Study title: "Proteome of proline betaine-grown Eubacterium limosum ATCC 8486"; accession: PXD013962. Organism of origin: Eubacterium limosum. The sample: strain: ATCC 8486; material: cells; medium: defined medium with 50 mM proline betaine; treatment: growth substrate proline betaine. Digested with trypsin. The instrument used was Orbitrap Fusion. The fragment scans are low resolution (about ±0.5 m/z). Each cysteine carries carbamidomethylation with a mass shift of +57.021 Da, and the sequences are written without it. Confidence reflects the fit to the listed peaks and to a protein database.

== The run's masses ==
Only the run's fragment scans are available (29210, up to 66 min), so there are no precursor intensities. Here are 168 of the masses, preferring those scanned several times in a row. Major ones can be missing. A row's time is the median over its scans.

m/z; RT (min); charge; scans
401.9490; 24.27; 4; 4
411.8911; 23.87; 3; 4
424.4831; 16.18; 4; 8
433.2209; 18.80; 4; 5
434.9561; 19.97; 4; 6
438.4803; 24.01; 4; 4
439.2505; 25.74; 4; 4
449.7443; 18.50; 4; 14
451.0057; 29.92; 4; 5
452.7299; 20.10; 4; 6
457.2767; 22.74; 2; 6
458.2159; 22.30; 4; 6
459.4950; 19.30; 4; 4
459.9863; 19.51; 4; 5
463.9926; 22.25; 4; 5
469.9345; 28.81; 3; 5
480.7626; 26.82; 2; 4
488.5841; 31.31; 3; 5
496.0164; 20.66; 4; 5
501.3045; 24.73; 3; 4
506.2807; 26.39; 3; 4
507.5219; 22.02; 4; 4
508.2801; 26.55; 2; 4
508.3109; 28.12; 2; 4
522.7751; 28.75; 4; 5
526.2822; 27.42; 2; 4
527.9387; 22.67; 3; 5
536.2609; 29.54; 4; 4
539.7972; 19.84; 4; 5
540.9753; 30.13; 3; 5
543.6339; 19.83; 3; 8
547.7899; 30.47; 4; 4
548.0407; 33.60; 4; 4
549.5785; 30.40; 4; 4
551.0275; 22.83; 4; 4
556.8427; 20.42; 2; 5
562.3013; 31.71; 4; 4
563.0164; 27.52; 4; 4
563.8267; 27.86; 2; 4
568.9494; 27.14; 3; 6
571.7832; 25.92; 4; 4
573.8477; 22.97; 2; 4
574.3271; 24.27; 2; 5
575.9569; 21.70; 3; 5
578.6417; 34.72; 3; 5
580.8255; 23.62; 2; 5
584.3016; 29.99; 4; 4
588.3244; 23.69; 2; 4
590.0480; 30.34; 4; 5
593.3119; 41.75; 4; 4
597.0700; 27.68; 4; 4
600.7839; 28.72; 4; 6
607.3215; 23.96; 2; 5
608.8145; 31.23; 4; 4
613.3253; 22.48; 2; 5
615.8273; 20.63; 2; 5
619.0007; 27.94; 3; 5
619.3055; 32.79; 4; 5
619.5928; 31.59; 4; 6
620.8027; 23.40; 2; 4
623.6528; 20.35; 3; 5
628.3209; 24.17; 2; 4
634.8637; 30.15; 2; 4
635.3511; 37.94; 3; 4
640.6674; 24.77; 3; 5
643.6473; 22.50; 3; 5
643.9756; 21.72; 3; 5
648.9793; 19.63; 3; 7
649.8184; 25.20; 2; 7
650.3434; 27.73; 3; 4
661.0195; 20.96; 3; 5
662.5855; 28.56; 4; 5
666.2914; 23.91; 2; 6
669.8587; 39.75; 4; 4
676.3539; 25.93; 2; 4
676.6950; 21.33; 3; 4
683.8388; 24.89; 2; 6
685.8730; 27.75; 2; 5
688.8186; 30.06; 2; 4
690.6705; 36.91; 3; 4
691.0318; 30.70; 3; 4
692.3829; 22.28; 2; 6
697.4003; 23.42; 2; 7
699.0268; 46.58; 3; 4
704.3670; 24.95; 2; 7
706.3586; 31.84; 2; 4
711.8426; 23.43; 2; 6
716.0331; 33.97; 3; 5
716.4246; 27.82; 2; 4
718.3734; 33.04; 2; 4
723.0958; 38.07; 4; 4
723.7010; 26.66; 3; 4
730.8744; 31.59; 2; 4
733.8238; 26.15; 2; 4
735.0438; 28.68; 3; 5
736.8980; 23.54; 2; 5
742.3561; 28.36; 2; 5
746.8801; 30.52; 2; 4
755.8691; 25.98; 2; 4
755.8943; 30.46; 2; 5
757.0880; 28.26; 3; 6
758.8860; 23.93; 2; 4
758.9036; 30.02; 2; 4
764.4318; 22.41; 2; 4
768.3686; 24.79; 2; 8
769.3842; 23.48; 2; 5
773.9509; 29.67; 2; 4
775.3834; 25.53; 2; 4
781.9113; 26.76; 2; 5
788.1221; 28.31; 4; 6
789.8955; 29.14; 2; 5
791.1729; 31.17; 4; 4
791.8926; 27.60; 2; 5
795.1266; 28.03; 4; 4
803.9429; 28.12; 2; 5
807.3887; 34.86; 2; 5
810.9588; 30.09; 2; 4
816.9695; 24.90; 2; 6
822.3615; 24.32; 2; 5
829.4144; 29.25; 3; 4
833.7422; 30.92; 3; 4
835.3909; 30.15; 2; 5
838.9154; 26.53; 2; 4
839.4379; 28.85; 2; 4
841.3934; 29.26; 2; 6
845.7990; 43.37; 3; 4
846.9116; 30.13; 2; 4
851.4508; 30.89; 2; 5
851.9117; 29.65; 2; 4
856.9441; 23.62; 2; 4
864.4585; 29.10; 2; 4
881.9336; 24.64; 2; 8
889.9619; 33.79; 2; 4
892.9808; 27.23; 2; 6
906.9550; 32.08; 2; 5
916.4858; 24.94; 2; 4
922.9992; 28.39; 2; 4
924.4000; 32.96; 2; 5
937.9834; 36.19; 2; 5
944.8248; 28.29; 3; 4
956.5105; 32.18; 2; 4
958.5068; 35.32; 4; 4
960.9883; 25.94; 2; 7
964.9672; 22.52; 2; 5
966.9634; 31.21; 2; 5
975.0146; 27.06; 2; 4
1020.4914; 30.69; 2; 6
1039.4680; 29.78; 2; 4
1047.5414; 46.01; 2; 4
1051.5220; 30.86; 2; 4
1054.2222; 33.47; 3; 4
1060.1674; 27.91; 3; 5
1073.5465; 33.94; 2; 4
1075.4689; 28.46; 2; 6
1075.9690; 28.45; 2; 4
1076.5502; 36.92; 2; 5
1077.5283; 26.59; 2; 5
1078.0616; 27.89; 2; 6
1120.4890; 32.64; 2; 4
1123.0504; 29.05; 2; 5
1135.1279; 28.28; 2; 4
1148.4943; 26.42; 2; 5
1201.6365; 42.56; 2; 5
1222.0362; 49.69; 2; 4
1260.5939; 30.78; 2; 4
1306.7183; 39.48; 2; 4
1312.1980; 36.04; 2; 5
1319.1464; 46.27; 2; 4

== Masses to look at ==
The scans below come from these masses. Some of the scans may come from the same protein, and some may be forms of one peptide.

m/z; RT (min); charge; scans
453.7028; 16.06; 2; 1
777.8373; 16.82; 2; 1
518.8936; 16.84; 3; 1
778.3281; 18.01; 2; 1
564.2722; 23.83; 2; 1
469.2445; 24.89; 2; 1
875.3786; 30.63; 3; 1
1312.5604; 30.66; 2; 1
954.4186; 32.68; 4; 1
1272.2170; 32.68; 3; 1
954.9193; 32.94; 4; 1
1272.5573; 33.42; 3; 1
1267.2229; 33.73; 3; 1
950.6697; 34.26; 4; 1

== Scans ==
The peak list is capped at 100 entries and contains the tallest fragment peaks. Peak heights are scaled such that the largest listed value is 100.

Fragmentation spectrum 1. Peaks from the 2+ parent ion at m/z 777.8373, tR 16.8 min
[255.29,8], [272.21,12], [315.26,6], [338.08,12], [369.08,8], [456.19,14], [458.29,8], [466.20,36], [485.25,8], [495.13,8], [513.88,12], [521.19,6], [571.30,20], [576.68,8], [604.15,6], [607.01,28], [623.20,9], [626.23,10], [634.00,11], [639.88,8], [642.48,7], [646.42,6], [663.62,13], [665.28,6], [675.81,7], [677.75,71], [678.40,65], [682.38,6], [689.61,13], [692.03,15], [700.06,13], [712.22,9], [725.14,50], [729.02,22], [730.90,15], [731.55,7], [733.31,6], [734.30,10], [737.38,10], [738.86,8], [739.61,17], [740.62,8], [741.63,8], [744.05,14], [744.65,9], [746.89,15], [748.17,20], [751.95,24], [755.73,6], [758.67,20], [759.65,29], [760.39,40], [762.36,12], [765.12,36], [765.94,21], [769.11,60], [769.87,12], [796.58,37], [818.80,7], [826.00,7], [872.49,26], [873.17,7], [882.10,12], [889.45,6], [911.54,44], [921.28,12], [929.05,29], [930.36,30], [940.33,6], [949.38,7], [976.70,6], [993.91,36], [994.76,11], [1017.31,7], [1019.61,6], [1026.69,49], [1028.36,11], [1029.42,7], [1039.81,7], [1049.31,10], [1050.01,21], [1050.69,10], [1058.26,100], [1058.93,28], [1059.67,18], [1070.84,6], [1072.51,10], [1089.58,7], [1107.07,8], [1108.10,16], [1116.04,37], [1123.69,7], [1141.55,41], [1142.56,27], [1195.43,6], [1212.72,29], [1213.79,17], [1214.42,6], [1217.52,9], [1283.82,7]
Fragment annotation:
| m/z | ion |
|---|---|
| 466.20 | y3 +KYR |
| 682.38 | y5 +TD |
| 796.58 | y6 +N |
| 911.54 | y7 +D |
| 1026.69 | y8 +D |
| 513.88 | y8^2+ |
| 1141.55 | y9 +D |
| 1212.72 | y10 +A |
| 607.01 | y10^2+ |
| 1283.82 | y11 +A |
| 642.48 | y11^2+ |
| 272.21 | b3 +AEA |
| 1089.58 | b11 |
| 1217.52 | b12 +K |
| 1123.69 | y9-H2O |
| 1072.51 | b11-NH3 |
| 315.26 | a4 |
| 769.11 | precursor-H2O^2+ |
| 1142.56 | y9 13C |
| 1213.79 | y10 13C |
Peptide call: AEAAADDDNTDKYR [0.99]
Protein: Protein GrpE (grpE, A0AAC9QU23)

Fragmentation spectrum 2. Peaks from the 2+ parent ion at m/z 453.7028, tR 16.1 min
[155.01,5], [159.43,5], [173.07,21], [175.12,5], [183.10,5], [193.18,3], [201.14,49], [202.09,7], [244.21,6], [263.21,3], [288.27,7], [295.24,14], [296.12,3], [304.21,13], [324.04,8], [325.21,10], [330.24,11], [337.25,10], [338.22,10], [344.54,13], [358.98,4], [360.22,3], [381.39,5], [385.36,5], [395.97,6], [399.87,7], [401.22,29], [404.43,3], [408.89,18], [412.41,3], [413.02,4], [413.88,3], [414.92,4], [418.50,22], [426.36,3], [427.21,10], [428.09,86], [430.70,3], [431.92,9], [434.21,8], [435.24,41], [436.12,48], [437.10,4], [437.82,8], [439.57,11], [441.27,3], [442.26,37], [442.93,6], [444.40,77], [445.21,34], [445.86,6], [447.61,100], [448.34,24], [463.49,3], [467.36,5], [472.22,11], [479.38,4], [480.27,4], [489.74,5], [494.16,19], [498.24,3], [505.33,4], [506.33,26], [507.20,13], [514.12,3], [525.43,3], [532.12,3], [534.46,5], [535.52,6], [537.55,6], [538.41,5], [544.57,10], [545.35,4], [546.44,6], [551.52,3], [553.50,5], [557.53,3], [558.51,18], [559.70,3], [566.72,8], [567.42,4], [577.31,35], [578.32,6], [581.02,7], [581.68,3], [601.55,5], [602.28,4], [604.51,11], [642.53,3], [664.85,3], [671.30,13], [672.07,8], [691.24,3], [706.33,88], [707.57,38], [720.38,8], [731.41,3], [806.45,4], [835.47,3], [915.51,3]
Fragment annotation:
| m/z | ion |
|---|---|
| 175.12 | y1 +R |
| 304.21 | y2 +E |
| 435.24 | y3 +M |
| 506.33 | y4 +A |
| 577.31 | y5 +A |
| 706.33 | y6 +E |
| 835.47 | y7 +E |
| 418.50 | y7^2+ |
| 201.14 | b2 +AE |
| 330.24 | b3 +E |
| 401.22 | b4 +A |
| 472.22 | b5 +A |
| 183.10 | b2-H2O |
| 173.07 | a2 |
| 444.40 | precursor-H2O^2+ |
| 578.32 | y5 13C |
Peptide call: AEEAAMER [0.99]
Protein: Protein GrpE (grpE, A0AAC9QU23)

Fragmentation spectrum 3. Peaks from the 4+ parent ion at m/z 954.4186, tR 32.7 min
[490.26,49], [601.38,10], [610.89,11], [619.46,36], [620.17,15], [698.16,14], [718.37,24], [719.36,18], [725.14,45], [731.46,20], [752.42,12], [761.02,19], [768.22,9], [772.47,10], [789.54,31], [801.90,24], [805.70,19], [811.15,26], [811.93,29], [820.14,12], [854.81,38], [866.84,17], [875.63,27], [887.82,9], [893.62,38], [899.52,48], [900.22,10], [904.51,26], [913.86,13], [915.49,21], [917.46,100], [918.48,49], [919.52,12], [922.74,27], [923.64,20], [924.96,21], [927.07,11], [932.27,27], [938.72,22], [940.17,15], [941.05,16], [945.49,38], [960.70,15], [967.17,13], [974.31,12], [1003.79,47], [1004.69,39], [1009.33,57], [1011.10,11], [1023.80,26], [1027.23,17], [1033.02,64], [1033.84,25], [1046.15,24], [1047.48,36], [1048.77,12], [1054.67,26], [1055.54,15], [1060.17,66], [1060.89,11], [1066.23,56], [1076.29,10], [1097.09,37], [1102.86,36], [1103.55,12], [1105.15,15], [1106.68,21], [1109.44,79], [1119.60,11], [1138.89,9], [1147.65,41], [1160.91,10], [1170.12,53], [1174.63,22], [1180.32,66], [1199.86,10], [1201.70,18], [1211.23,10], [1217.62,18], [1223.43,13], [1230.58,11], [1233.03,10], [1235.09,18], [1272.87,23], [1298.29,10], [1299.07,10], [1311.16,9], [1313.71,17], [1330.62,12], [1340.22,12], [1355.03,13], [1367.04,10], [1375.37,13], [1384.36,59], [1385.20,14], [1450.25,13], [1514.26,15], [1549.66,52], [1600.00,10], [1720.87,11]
Fragment annotation:
| m/z | ion |
|---|---|
| 490.26 | y4 |
| 619.46 | y5 +E |
| 718.37 | y6 +V |
| 789.54 | y7 +A |
| 918.48 | y8 +E |
| 1047.48 | y9 +E |
| 904.51 | y16^2+ |
| 1033.02 | y18^2+ +EQ |
| 1066.23 | y28^3+ |
| 725.14 | b12^2+ |
| 811.15 | b14^2+ +AT |
| 875.63 | b15^2+ +E |
| 940.17 | b16^2+ +E |
| 1003.79 | b17^2+ +Q |
| 1054.67 | b18^2+ +T |
| 1105.15 | b19^2+ +T |
| 1298.29 | b22^2+ +EEQ |
| 1384.36 | b24^2+ +TA |
| 1330.62 | y12-NH3 |
| 919.52 | y8 13C |
Peptide call: M(+15.99)EQNVDETVKEEATEEQTTEEQTAEEAVEDVEK picked at isotope +1 [0.98]
Protein: Protein GrpE (grpE, A0AAC9QU23)

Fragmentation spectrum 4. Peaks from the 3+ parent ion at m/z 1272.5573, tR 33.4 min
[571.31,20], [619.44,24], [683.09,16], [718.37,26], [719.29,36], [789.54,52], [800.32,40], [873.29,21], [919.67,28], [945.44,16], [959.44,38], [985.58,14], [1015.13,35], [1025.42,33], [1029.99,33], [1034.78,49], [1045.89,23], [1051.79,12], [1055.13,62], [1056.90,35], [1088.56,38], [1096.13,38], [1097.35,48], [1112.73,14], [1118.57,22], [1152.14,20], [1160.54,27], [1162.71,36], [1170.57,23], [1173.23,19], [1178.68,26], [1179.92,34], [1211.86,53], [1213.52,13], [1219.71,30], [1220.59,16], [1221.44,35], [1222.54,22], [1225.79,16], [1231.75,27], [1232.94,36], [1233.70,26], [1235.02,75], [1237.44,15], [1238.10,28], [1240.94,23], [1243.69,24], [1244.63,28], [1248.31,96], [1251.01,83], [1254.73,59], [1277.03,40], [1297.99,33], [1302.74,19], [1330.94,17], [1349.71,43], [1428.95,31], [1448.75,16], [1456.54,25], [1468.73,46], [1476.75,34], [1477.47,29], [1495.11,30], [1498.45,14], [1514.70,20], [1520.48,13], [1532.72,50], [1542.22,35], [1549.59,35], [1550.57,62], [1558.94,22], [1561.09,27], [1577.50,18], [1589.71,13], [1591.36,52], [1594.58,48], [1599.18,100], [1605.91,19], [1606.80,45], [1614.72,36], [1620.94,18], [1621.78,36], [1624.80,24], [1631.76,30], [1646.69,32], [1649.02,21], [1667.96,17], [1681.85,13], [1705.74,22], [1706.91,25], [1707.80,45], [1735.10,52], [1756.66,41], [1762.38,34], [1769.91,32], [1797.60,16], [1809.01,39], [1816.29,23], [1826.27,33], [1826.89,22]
Fragment annotation:
| m/z | ion |
|---|---|
| 619.44 | y5 |
| 718.37 | y6 +V |
| 789.54 | y7 +A |
| 1118.57 | y10 +AEE |
| 1219.71 | y11 +T |
| 1605.91 | y14 +EEQ |
| 1097.35 | y19^2+ |
| 1248.31 | y22^2+ +EAT |
| 1599.18 | y28^2+ |
| 1705.74 | y30^2+ +NV |
| 1179.92 | y31^3+ +Q |
| 1297.99 | b22^2+ |
| 1160.54 | b20-H2O^2+ |
| 945.44 | b8-H2O or y25-H2O^3+ |
| 1448.75 | b25^2+ or b12 |
| 1476.75 | y13 or y26^2+ |
| 1220.59 | y11 13C |
Peptide call: M(+15.99)EQNVDETVKEEATEEQTTEEQTAEEAVEDVEK picked at isotope +2 [0.85]
Protein: Protein GrpE (grpE, A0AAC9QU23)

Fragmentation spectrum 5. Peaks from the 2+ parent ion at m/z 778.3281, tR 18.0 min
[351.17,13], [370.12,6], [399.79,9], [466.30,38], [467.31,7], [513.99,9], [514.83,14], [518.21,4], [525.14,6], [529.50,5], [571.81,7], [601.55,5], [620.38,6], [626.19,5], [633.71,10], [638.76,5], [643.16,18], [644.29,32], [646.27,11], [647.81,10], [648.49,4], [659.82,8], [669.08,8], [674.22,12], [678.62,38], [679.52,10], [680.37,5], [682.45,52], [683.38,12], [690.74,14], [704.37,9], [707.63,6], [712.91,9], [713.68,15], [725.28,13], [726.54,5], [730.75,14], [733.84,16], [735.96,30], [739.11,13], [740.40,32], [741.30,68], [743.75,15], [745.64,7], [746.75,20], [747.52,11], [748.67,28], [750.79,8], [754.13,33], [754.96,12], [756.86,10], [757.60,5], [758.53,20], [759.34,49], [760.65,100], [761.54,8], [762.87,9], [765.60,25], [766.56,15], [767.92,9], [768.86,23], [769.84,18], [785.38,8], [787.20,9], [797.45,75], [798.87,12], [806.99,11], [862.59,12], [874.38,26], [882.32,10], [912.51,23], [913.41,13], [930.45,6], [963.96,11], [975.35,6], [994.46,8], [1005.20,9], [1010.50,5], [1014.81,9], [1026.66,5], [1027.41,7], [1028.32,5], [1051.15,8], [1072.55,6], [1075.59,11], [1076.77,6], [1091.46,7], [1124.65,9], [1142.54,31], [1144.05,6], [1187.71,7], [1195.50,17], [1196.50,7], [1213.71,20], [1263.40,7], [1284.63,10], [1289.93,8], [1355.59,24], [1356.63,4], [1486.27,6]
Fragment annotation:
| m/z | ion |
|---|---|
| 466.30 | y3 +KYR |
| 682.45 | y5 +TD |
| 797.45 | y6 +N(+0.98) |
| 912.51 | y7 +D |
| 1027.41 | y8 +D |
| 1142.54 | y9 +D |
| 571.81 | y9^2+ |
| 1284.63 | y11 +AA |
| 1355.59 | y12 +A |
| 678.62 | y12^2+ |
| 644.29 | b7 |
| 759.34 | b8 +D |
| 874.38 | b9 +N(+0.98) |
| 975.35 | b10 +T |
| 1010.50 | y8-NH3 |
| 741.30 | b8-H2O |
| 1072.55 | b11-H2O |
| 467.31 | y3 13C |
| 683.38 | y5 13C |
| 913.41 | y7 13C |
| 1028.32 | y8 13C |
| 1356.63 | y12 13C |
Peptide call: AEAAADDDN(+0.98)TDKYR [0.98]
Protein: Protein GrpE (grpE, A0AAC9QU23)

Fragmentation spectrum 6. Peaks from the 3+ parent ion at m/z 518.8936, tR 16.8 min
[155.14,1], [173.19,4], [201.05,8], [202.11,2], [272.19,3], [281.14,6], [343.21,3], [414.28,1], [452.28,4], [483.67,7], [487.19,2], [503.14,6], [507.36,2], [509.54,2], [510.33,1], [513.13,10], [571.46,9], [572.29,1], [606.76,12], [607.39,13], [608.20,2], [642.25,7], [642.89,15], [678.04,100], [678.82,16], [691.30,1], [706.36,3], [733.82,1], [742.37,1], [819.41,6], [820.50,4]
Same neutral mass as scan 1, in a different charge state and at about the same time. Shared peaks include scan 1's b3, y10^2+ and y11^2+.
Fragment annotation:
| m/z | ion |
|---|---|
| 571.46 | y9^2+ |
| 606.76 | y10^2+ +A |
| 642.25 | y11^2+ +A |
| 678.04 | y12^2+ +A |
| 452.28 | y12^3+ |
| 201.05 | b2 +AE |
| 272.19 | b3 +A |
| 343.21 | b4 +A |
| 414.28 | b5 +A |
| 173.19 | a2 |
| 513.13 | precursor-H2O^3+ |
Peptide call: AEAAADDDNTDKYR [0.90]
Protein: Protein GrpE (grpE, A0AAC9QU23)

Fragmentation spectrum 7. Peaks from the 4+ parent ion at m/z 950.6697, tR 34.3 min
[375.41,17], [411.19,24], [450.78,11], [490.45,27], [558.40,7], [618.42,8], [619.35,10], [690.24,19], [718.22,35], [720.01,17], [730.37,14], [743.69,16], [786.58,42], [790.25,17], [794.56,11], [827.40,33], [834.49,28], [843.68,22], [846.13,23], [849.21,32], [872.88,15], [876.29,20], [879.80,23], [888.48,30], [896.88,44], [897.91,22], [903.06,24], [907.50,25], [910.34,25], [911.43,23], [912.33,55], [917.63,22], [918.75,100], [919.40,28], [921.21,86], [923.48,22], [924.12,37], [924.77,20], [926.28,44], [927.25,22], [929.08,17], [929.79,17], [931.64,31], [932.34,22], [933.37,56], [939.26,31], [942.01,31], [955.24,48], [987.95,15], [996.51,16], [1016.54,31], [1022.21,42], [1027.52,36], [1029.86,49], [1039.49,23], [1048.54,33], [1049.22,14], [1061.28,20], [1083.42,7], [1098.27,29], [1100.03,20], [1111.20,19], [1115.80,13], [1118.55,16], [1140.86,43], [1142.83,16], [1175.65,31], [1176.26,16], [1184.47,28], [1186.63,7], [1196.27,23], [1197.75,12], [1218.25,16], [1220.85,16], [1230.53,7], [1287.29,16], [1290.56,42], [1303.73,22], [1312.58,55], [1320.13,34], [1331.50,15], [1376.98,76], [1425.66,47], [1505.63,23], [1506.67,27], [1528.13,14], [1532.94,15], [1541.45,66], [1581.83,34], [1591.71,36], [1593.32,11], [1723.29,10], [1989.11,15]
Fragment annotation:
| m/z | ion |
|---|---|
| 375.41 | y3 +VEK |
| 490.45 | y4 +D |
| 619.35 | y5 +E |
| 718.22 | y6 +V |
| 1118.55 | y10 |
| 1312.58 | y23^2+ |
| 1376.98 | y24^2+ +K |
| 1541.45 | y27^2+ +ETV |
| 932.34 | b16^2+ |
| 1505.63 | b26^2+ |
| 919.40 | a8 |
| 1303.73 | b11 or y23-H2O^2+ |
Peptide call: MEQNVDETVKEEATEEQTTEEQTAEEAVEDVEK picked at isotope +2 [0.55]; else MEQN(+0.98)VDETVKEEATEEQTTEEQTAEEAVEDVEK picked at isotope +1 [0.20]; else MEQ(+0.98)NVDETVKEEATEEQTTEEQTAEEAVEDVEK picked at isotope +1 [0.05]
Protein: Protein GrpE (grpE, A0AAC9QU23)

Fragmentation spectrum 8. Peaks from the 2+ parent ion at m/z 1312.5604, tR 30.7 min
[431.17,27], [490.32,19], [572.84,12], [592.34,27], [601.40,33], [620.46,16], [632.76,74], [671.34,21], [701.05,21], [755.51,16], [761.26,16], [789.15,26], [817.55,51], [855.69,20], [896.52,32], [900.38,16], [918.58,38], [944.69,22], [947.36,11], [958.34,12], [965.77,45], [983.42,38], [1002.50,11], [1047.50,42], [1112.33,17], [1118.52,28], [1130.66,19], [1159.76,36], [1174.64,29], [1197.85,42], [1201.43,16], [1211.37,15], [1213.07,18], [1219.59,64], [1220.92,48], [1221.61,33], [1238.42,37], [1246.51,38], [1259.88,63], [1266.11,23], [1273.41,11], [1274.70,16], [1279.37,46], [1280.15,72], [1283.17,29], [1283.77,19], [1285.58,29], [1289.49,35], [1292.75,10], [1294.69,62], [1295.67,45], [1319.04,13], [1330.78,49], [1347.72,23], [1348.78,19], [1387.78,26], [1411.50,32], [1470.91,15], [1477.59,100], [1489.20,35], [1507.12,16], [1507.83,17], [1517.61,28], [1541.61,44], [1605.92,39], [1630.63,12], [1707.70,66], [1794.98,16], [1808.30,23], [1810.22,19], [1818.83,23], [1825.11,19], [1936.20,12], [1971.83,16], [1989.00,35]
Fragment annotation:
| m/z | ion |
|---|---|
| 490.32 | y4 |
| 1047.50 | y9 |
| 1118.52 | y10 +A |
| 1219.59 | y11 +T |
| 1347.72 | y12 +Q |
| 1605.92 | y14 +EE |
| 1936.20 | y17 +QTT |
| 431.17 | b4 |
| 817.55 | b7 +EEQ |
| 671.34 | b6-H2O |
| 900.38 | b8-H2O |
| 1002.50 | b9-NH3 |
| 1130.66 | b10-H2O |
| 1387.78 | b12-H2O |
| 1818.83 | b16-NH3 |
| 918.58 | y8 or b8 |
| 1348.78 | y12 13C |
Peptide call: EEATEEQTTEEQTAEEAVEDVEK [0.99]
Protein: Protein GrpE (grpE, A0AAC9QU23)

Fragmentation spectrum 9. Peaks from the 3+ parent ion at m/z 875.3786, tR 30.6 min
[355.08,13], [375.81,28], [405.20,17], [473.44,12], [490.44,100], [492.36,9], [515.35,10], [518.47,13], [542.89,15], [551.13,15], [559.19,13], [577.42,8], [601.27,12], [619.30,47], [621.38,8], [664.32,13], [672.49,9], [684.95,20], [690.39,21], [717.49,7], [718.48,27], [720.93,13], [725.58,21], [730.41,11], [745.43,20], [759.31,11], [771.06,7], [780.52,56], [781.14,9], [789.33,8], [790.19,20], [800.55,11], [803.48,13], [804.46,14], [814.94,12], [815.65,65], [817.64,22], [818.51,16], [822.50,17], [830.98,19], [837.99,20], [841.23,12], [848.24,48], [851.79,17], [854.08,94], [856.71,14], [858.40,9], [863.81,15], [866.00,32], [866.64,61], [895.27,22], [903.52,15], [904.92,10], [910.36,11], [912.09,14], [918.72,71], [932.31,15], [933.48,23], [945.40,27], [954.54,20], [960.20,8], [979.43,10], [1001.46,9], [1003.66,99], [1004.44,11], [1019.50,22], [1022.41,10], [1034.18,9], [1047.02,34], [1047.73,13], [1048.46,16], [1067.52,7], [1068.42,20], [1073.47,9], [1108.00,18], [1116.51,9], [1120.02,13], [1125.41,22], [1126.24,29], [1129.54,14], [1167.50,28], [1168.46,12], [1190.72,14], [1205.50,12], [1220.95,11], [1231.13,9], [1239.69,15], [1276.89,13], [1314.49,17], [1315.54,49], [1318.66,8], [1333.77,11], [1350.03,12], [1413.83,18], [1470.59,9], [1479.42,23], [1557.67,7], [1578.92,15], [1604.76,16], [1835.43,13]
Same neutral mass as scan 8, at another charge and at about the same time. The peaks in common include scan 8's b7, y4 and y9.
Fragment annotation:
| m/z | ion |
|---|---|
| 490.44 | y4 |
| 619.30 | y5 +E |
| 718.48 | y6 +V |
| 1047.73 | y9 +EEA |
| 803.48 | y14^2+ |
| 817.64 | b7 |
| 1019.50 | b9 +TT |
| 1003.66 | b18^2+ |
| 1068.42 | b19^2+ +E |
| 473.44 | y4-NH3 |
| 1001.46 | b9-H2O |
| 780.52 | b14-H2O^2+ |
| 854.08 | y15^2+ or b15^2+ |
| 918.72 | y8 or b16^2+ |
Peptide call: EEATEEQTTEEQTAEEAVEDVEK [0.90]
Protein: Protein GrpE (grpE, A0AAC9QU23)

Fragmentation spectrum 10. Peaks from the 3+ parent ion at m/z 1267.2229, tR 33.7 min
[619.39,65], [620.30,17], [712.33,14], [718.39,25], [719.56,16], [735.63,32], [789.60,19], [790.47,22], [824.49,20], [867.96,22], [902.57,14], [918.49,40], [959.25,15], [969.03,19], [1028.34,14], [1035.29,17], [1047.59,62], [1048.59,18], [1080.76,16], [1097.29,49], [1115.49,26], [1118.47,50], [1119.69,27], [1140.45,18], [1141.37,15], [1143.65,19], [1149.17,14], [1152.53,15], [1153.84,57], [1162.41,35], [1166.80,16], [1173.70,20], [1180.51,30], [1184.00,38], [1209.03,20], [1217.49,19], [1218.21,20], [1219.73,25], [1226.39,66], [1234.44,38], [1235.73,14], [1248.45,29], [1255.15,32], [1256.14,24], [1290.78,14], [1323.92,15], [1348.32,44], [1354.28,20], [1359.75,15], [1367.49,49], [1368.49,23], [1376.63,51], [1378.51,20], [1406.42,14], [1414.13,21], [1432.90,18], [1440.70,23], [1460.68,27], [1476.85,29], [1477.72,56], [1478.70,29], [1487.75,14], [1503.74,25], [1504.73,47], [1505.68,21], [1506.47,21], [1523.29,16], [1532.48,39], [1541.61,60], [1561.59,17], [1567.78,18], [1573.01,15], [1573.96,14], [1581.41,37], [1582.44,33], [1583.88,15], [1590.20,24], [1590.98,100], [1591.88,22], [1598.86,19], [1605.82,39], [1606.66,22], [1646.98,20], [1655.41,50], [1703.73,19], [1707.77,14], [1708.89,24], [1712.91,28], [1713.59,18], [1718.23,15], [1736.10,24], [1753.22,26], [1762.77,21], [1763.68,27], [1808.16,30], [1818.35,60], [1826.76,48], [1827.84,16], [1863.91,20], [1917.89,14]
Fragment annotation:
| m/z | ion |
|---|---|
| 619.39 | y5 |
| 718.39 | y6 +V |
| 918.49 | y8 +EA |
| 1047.59 | y9 +E |
| 1118.47 | y10 +A |
| 1219.73 | y11 +T |
| 1477.72 | y13 +EQ(+0.98) |
| 1707.77 | y15 +TE |
| 969.03 | y17^2+ +QT |
| 1184.00 | y21^2+ |
| 1503.74 | b13 |
| 1097.29 | b19^2+ |
| 1226.39 | b21^2+ +EE |
| 1290.78 | b22^2+ +Q(+0.98) |
| 1376.63 | b24^2+ +TA |
| 1590.98 | b28^2+ |
| 1655.41 | b29^2+ +E |
| 1712.91 | b30^2+ +D |
| 1826.76 | b32^2+ +VE |
| 1460.68 | y13-NH3 |
| 1152.53 | b20-H2O^2+ |
| 1703.73 | b30-H2O^2+ |
| 1541.61 | y27^2+ or b27^2+ |
| 620.30 | y5 13C |
| 1048.59 | y9 13C |
| 1478.70 | y13 13C |
Peptide call: MEQNVDETVKEEATEEQTTEEQ(+0.98)TAEEAVEDVEK picked at isotope +1 [0.65]; else MEQNVDETVKEEATEEQTTEEQTAEEAVEDVEK picked at isotope +2 [0.15]; else MEQN(+0.98)VDETVKEEATEEQTTEEQTAEEAVEDVEK picked at isotope +1 [0.05]
Protein: Protein GrpE (grpE, A0AAC9QU23)

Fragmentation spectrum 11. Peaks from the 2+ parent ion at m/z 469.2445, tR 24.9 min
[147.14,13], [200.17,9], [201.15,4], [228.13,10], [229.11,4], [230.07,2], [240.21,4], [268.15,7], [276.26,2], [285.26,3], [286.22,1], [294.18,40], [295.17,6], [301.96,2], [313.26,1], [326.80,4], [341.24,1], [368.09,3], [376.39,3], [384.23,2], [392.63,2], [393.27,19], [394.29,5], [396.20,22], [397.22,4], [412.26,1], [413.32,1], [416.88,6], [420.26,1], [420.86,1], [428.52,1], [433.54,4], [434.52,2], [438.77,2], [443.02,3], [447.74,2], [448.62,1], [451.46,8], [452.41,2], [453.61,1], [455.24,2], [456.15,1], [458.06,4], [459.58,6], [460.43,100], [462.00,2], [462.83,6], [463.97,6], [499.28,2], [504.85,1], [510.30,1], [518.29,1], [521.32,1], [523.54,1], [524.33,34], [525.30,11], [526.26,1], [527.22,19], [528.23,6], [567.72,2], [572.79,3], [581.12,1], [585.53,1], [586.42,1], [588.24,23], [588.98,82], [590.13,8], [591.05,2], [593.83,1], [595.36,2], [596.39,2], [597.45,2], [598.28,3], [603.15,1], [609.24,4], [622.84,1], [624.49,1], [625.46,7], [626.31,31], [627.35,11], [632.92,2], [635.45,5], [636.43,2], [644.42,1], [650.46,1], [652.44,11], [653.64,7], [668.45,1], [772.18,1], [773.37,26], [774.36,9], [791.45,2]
Fragment annotation:
| m/z | ion |
|---|---|
| 147.14 | y1 +K |
| 294.18 | y2 +F |
| 393.27 | y3 +V |
| 524.33 | y4 +M |
| 652.44 | y5 +Q |
| 326.80 | y5^2+ |
| 268.15 | b3-H2O |
| 396.20 | b4-H2O |
| 527.22 | b5-H2O |
| 626.31 | b6-H2O |
| 773.37 | b7-H2O |
| 460.43 | precursor-H2O^2+ |
| 394.29 | y3 13C |
| 525.30 | y4 13C |
| 627.35 | b6-H2O 13C |
Peptide call: EGVQMVFK [0.99]
Protein: Protein GrpE (grpE, A0AAC9QU23)

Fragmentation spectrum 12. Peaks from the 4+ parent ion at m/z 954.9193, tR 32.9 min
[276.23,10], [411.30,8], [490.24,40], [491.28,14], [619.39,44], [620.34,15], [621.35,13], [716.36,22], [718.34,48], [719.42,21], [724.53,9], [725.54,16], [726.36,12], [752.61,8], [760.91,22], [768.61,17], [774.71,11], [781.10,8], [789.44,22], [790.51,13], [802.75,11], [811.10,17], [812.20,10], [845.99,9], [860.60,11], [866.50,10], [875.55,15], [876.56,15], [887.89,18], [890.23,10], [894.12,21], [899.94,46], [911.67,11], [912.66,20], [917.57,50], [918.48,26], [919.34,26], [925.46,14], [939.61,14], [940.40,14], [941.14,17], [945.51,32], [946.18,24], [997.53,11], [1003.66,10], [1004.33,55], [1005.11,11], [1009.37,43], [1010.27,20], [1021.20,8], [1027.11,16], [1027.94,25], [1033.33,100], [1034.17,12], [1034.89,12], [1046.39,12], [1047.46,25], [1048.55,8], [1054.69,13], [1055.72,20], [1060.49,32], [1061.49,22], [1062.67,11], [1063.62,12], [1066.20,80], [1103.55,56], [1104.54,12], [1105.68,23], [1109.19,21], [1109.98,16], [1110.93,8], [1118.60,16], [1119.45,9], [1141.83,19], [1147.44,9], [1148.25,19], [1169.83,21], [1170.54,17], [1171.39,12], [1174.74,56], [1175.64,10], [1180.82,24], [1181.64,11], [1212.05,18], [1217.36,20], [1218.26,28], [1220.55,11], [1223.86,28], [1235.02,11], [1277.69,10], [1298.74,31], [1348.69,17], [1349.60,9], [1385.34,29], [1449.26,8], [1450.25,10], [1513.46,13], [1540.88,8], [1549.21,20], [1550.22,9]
Fragment annotation:
| m/z | ion |
|---|---|
| 276.23 | y2 +EK |
| 490.24 | y4 +DV |
| 619.39 | y5 +E |
| 718.34 | y6 +V |
| 789.44 | y7 +A |
| 918.48 | y8 +E |
| 1047.46 | y9 +E |
| 1118.60 | y10 +A |
| 1033.33 | y18^2+ |
| 1148.25 | y20^2+ +TE |
| 1066.20 | y28^3+ |
| 725.54 | b12^2+ |
| 760.91 | b13^2+ +A |
| 940.40 | b16^2+ +TEE |
| 1004.33 | b17^2+ +Q |
| 1105.68 | b19^2+ +TT |
| 1298.74 | b22^2+ +EEQ |
| 1449.26 | b25^2+ +TAE |
| 1549.21 | b27^2+ +EA |
| 491.28 | y4 13C |
| 620.34 | y5 13C |
| 719.42 | y6 13C |
| 790.51 | y7 13C |
| 1048.55 | y9 13C |
| 1119.45 | y10 13C |
Peptide call: M(+15.99)EQN(+0.98)VDETVKEEATEEQTTEEQTAEEAVEDVEK picked at isotope +2 [0.55]; else M(+15.99)EQNVDETVKEEATEEQTTEEQTAEEAVEDVEK picked at isotope +3 [0.20]; else M(+15.99)EQ(+0.98)NVDETVKEEATEEQTTEEQTAEEAVEDVEK picked at isotope +2 [0.15]
Protein: Protein GrpE (grpE, A0AAC9QU23)

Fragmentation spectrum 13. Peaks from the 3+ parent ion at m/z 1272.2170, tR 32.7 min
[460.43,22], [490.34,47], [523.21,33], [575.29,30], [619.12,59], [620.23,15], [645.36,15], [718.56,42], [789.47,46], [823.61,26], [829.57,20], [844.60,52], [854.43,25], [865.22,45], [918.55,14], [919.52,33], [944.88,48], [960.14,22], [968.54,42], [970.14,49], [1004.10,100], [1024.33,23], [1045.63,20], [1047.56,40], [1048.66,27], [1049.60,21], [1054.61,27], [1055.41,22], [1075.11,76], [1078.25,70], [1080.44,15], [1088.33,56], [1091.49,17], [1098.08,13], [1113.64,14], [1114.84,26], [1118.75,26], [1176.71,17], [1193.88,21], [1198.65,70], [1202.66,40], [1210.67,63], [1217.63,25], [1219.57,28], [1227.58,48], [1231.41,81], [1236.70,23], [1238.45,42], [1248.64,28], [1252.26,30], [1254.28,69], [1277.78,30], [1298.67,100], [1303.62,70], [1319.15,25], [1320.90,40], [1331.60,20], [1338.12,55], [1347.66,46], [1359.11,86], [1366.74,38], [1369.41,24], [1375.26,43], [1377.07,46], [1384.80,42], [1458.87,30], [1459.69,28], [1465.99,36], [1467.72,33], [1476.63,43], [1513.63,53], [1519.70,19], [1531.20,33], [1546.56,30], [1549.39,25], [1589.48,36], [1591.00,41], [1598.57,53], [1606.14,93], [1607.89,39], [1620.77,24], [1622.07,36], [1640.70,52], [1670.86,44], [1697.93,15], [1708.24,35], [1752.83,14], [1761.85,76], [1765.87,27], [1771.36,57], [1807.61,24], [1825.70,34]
Fragment annotation:
| m/z | ion |
|---|---|
| 490.34 | y4 |
| 619.12 | y5 +E |
| 718.56 | y6 +V |
| 789.47 | y7 +A |
| 918.55 | y8 +E |
| 1047.56 | y9 +E |
| 1118.75 | y10 +A |
| 1219.57 | y11 +T |
| 1347.66 | y12 +Q |
| 1476.63 | y13 +E |
| 1098.08 | y19^2+ |
| 1248.64 | y22^2+ +EAT |
| 1377.07 | y24^2+ +KE |
| 1519.70 | b13 |
| 1620.77 | b14 +T |
| 1298.67 | b22^2+ |
| 1384.80 | b24^2+ +TA |
| 1513.63 | b26^2+ +EE |
| 1549.39 | b27^2+ +A |
| 1458.87 | y13-H2O |
| 960.14 | y17-H2O^2+ |
| 620.23 | y5 13C |
| 1048.66 | y9 13C |
| 1459.69 | y13-H2O 13C |
Peptide call: M(+15.99)EQNVDETVKEEATEEQ(+0.98)TTEEQTAEEAVEDVEK [0.50]; else M(+15.99)EQNVDETVKEEATEEQTTEEQ(+0.98)TAEEAVEDVEK [0.15]; else M(+15.99)EQN(+0.98)VDETVKEEATEEQTTEEQTAEEAVEDVEK [0.15]; else M(+15.99)EQ(+0.98)NVDETVKEEATEEQTTEEQTAEEAVEDVEK [0.05]
Protein: Protein GrpE (grpE, A0AAC9QU23)

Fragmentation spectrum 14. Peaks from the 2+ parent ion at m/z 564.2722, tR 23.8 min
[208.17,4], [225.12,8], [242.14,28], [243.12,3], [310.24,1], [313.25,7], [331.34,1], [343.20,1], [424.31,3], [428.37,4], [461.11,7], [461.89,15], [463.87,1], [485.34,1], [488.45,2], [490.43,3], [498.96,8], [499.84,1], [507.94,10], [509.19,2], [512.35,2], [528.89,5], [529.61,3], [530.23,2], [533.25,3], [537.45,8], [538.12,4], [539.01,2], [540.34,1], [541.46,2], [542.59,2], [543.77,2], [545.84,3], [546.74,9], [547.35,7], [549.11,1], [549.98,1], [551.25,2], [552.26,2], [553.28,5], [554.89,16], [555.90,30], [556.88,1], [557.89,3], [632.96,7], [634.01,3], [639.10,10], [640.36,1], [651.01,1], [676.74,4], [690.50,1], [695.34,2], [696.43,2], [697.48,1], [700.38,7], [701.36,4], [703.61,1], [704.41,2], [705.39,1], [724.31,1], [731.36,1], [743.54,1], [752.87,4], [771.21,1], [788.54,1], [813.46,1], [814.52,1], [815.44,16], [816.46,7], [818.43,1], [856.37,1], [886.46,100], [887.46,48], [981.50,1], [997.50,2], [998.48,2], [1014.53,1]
Fragment annotation:
| m/z | ion |
|---|---|
| 424.31 | y3 +NYK |
| 553.28 | y4 +E |
| 700.38 | y5 +F |
| 815.44 | y6 +D |
| 886.46 | y7 +A |
| 507.94 | y8^2+ +Q |
| 242.14 | b2 +LQ |
| 313.25 | b3 +A |
| 428.37 | b4 +D |
| 498.96 | y8-H2O^2+ |
| 225.12 | b2-NH3 |
| 547.35 | a5 |
| 701.36 | y5 13C |
| 816.46 | y6 13C |
| 887.46 | y7 13C |
Peptide call: LQADFENYK [0.99]
Protein: Protein GrpE (grpE, A0AAC9QU23)

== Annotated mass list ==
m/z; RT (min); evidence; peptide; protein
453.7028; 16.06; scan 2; AEEAAMER; grpE
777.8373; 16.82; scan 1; AEAAADDDNTDKYR; grpE
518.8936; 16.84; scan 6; AEAAADDDNTDKYR; grpE
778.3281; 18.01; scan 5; AEAAADDDN(+0.98)TDKYR; grpE
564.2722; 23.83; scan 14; LQADFENYK; grpE
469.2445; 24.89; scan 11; EGVQMVFK; grpE
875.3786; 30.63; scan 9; EEATEEQTTEEQTAEEAVEDVEK; grpE
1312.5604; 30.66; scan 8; EEATEEQTTEEQTAEEAVEDVEK; grpE
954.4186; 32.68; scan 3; M(+15.99)EQNVDETVKEEATEEQTTEEQTAEEAVEDVEK picked at isotope +1; grpE
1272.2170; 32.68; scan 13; M(+15.99)EQNVDETVKEEATEEQ(+0.98)TTEEQTAEEAVEDVEK (site uncertain); grpE
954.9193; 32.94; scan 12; M(+15.99)EQN(+0.98)VDETVKEEATEEQTTEEQTAEEAVEDVEK picked at isotope +2 (uncertain); grpE
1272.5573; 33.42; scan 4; M(+15.99)EQNVDETVKEEATEEQTTEEQTAEEAVEDVEK picked at isotope +2; grpE
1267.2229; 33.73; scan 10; MEQNVDETVKEEATEEQTTEEQ(+0.98)TAEEAVEDVEK picked at isotope +1 (uncertain); grpE
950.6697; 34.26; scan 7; MEQNVDETVKEEATEEQTTEEQTAEEAVEDVEK picked at isotope +2 (uncertain); grpE

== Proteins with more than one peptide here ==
- Scans 1, 2, 3, 4, 5, 6, 7, 8, 9, 10, 11, 12, 13 and 14: 6 peptides of Protein GrpE (grpE, A0AAC9QU23). These scans cover residues 7-39, 47-54, 58-66 and 98-119 of its 186 residues.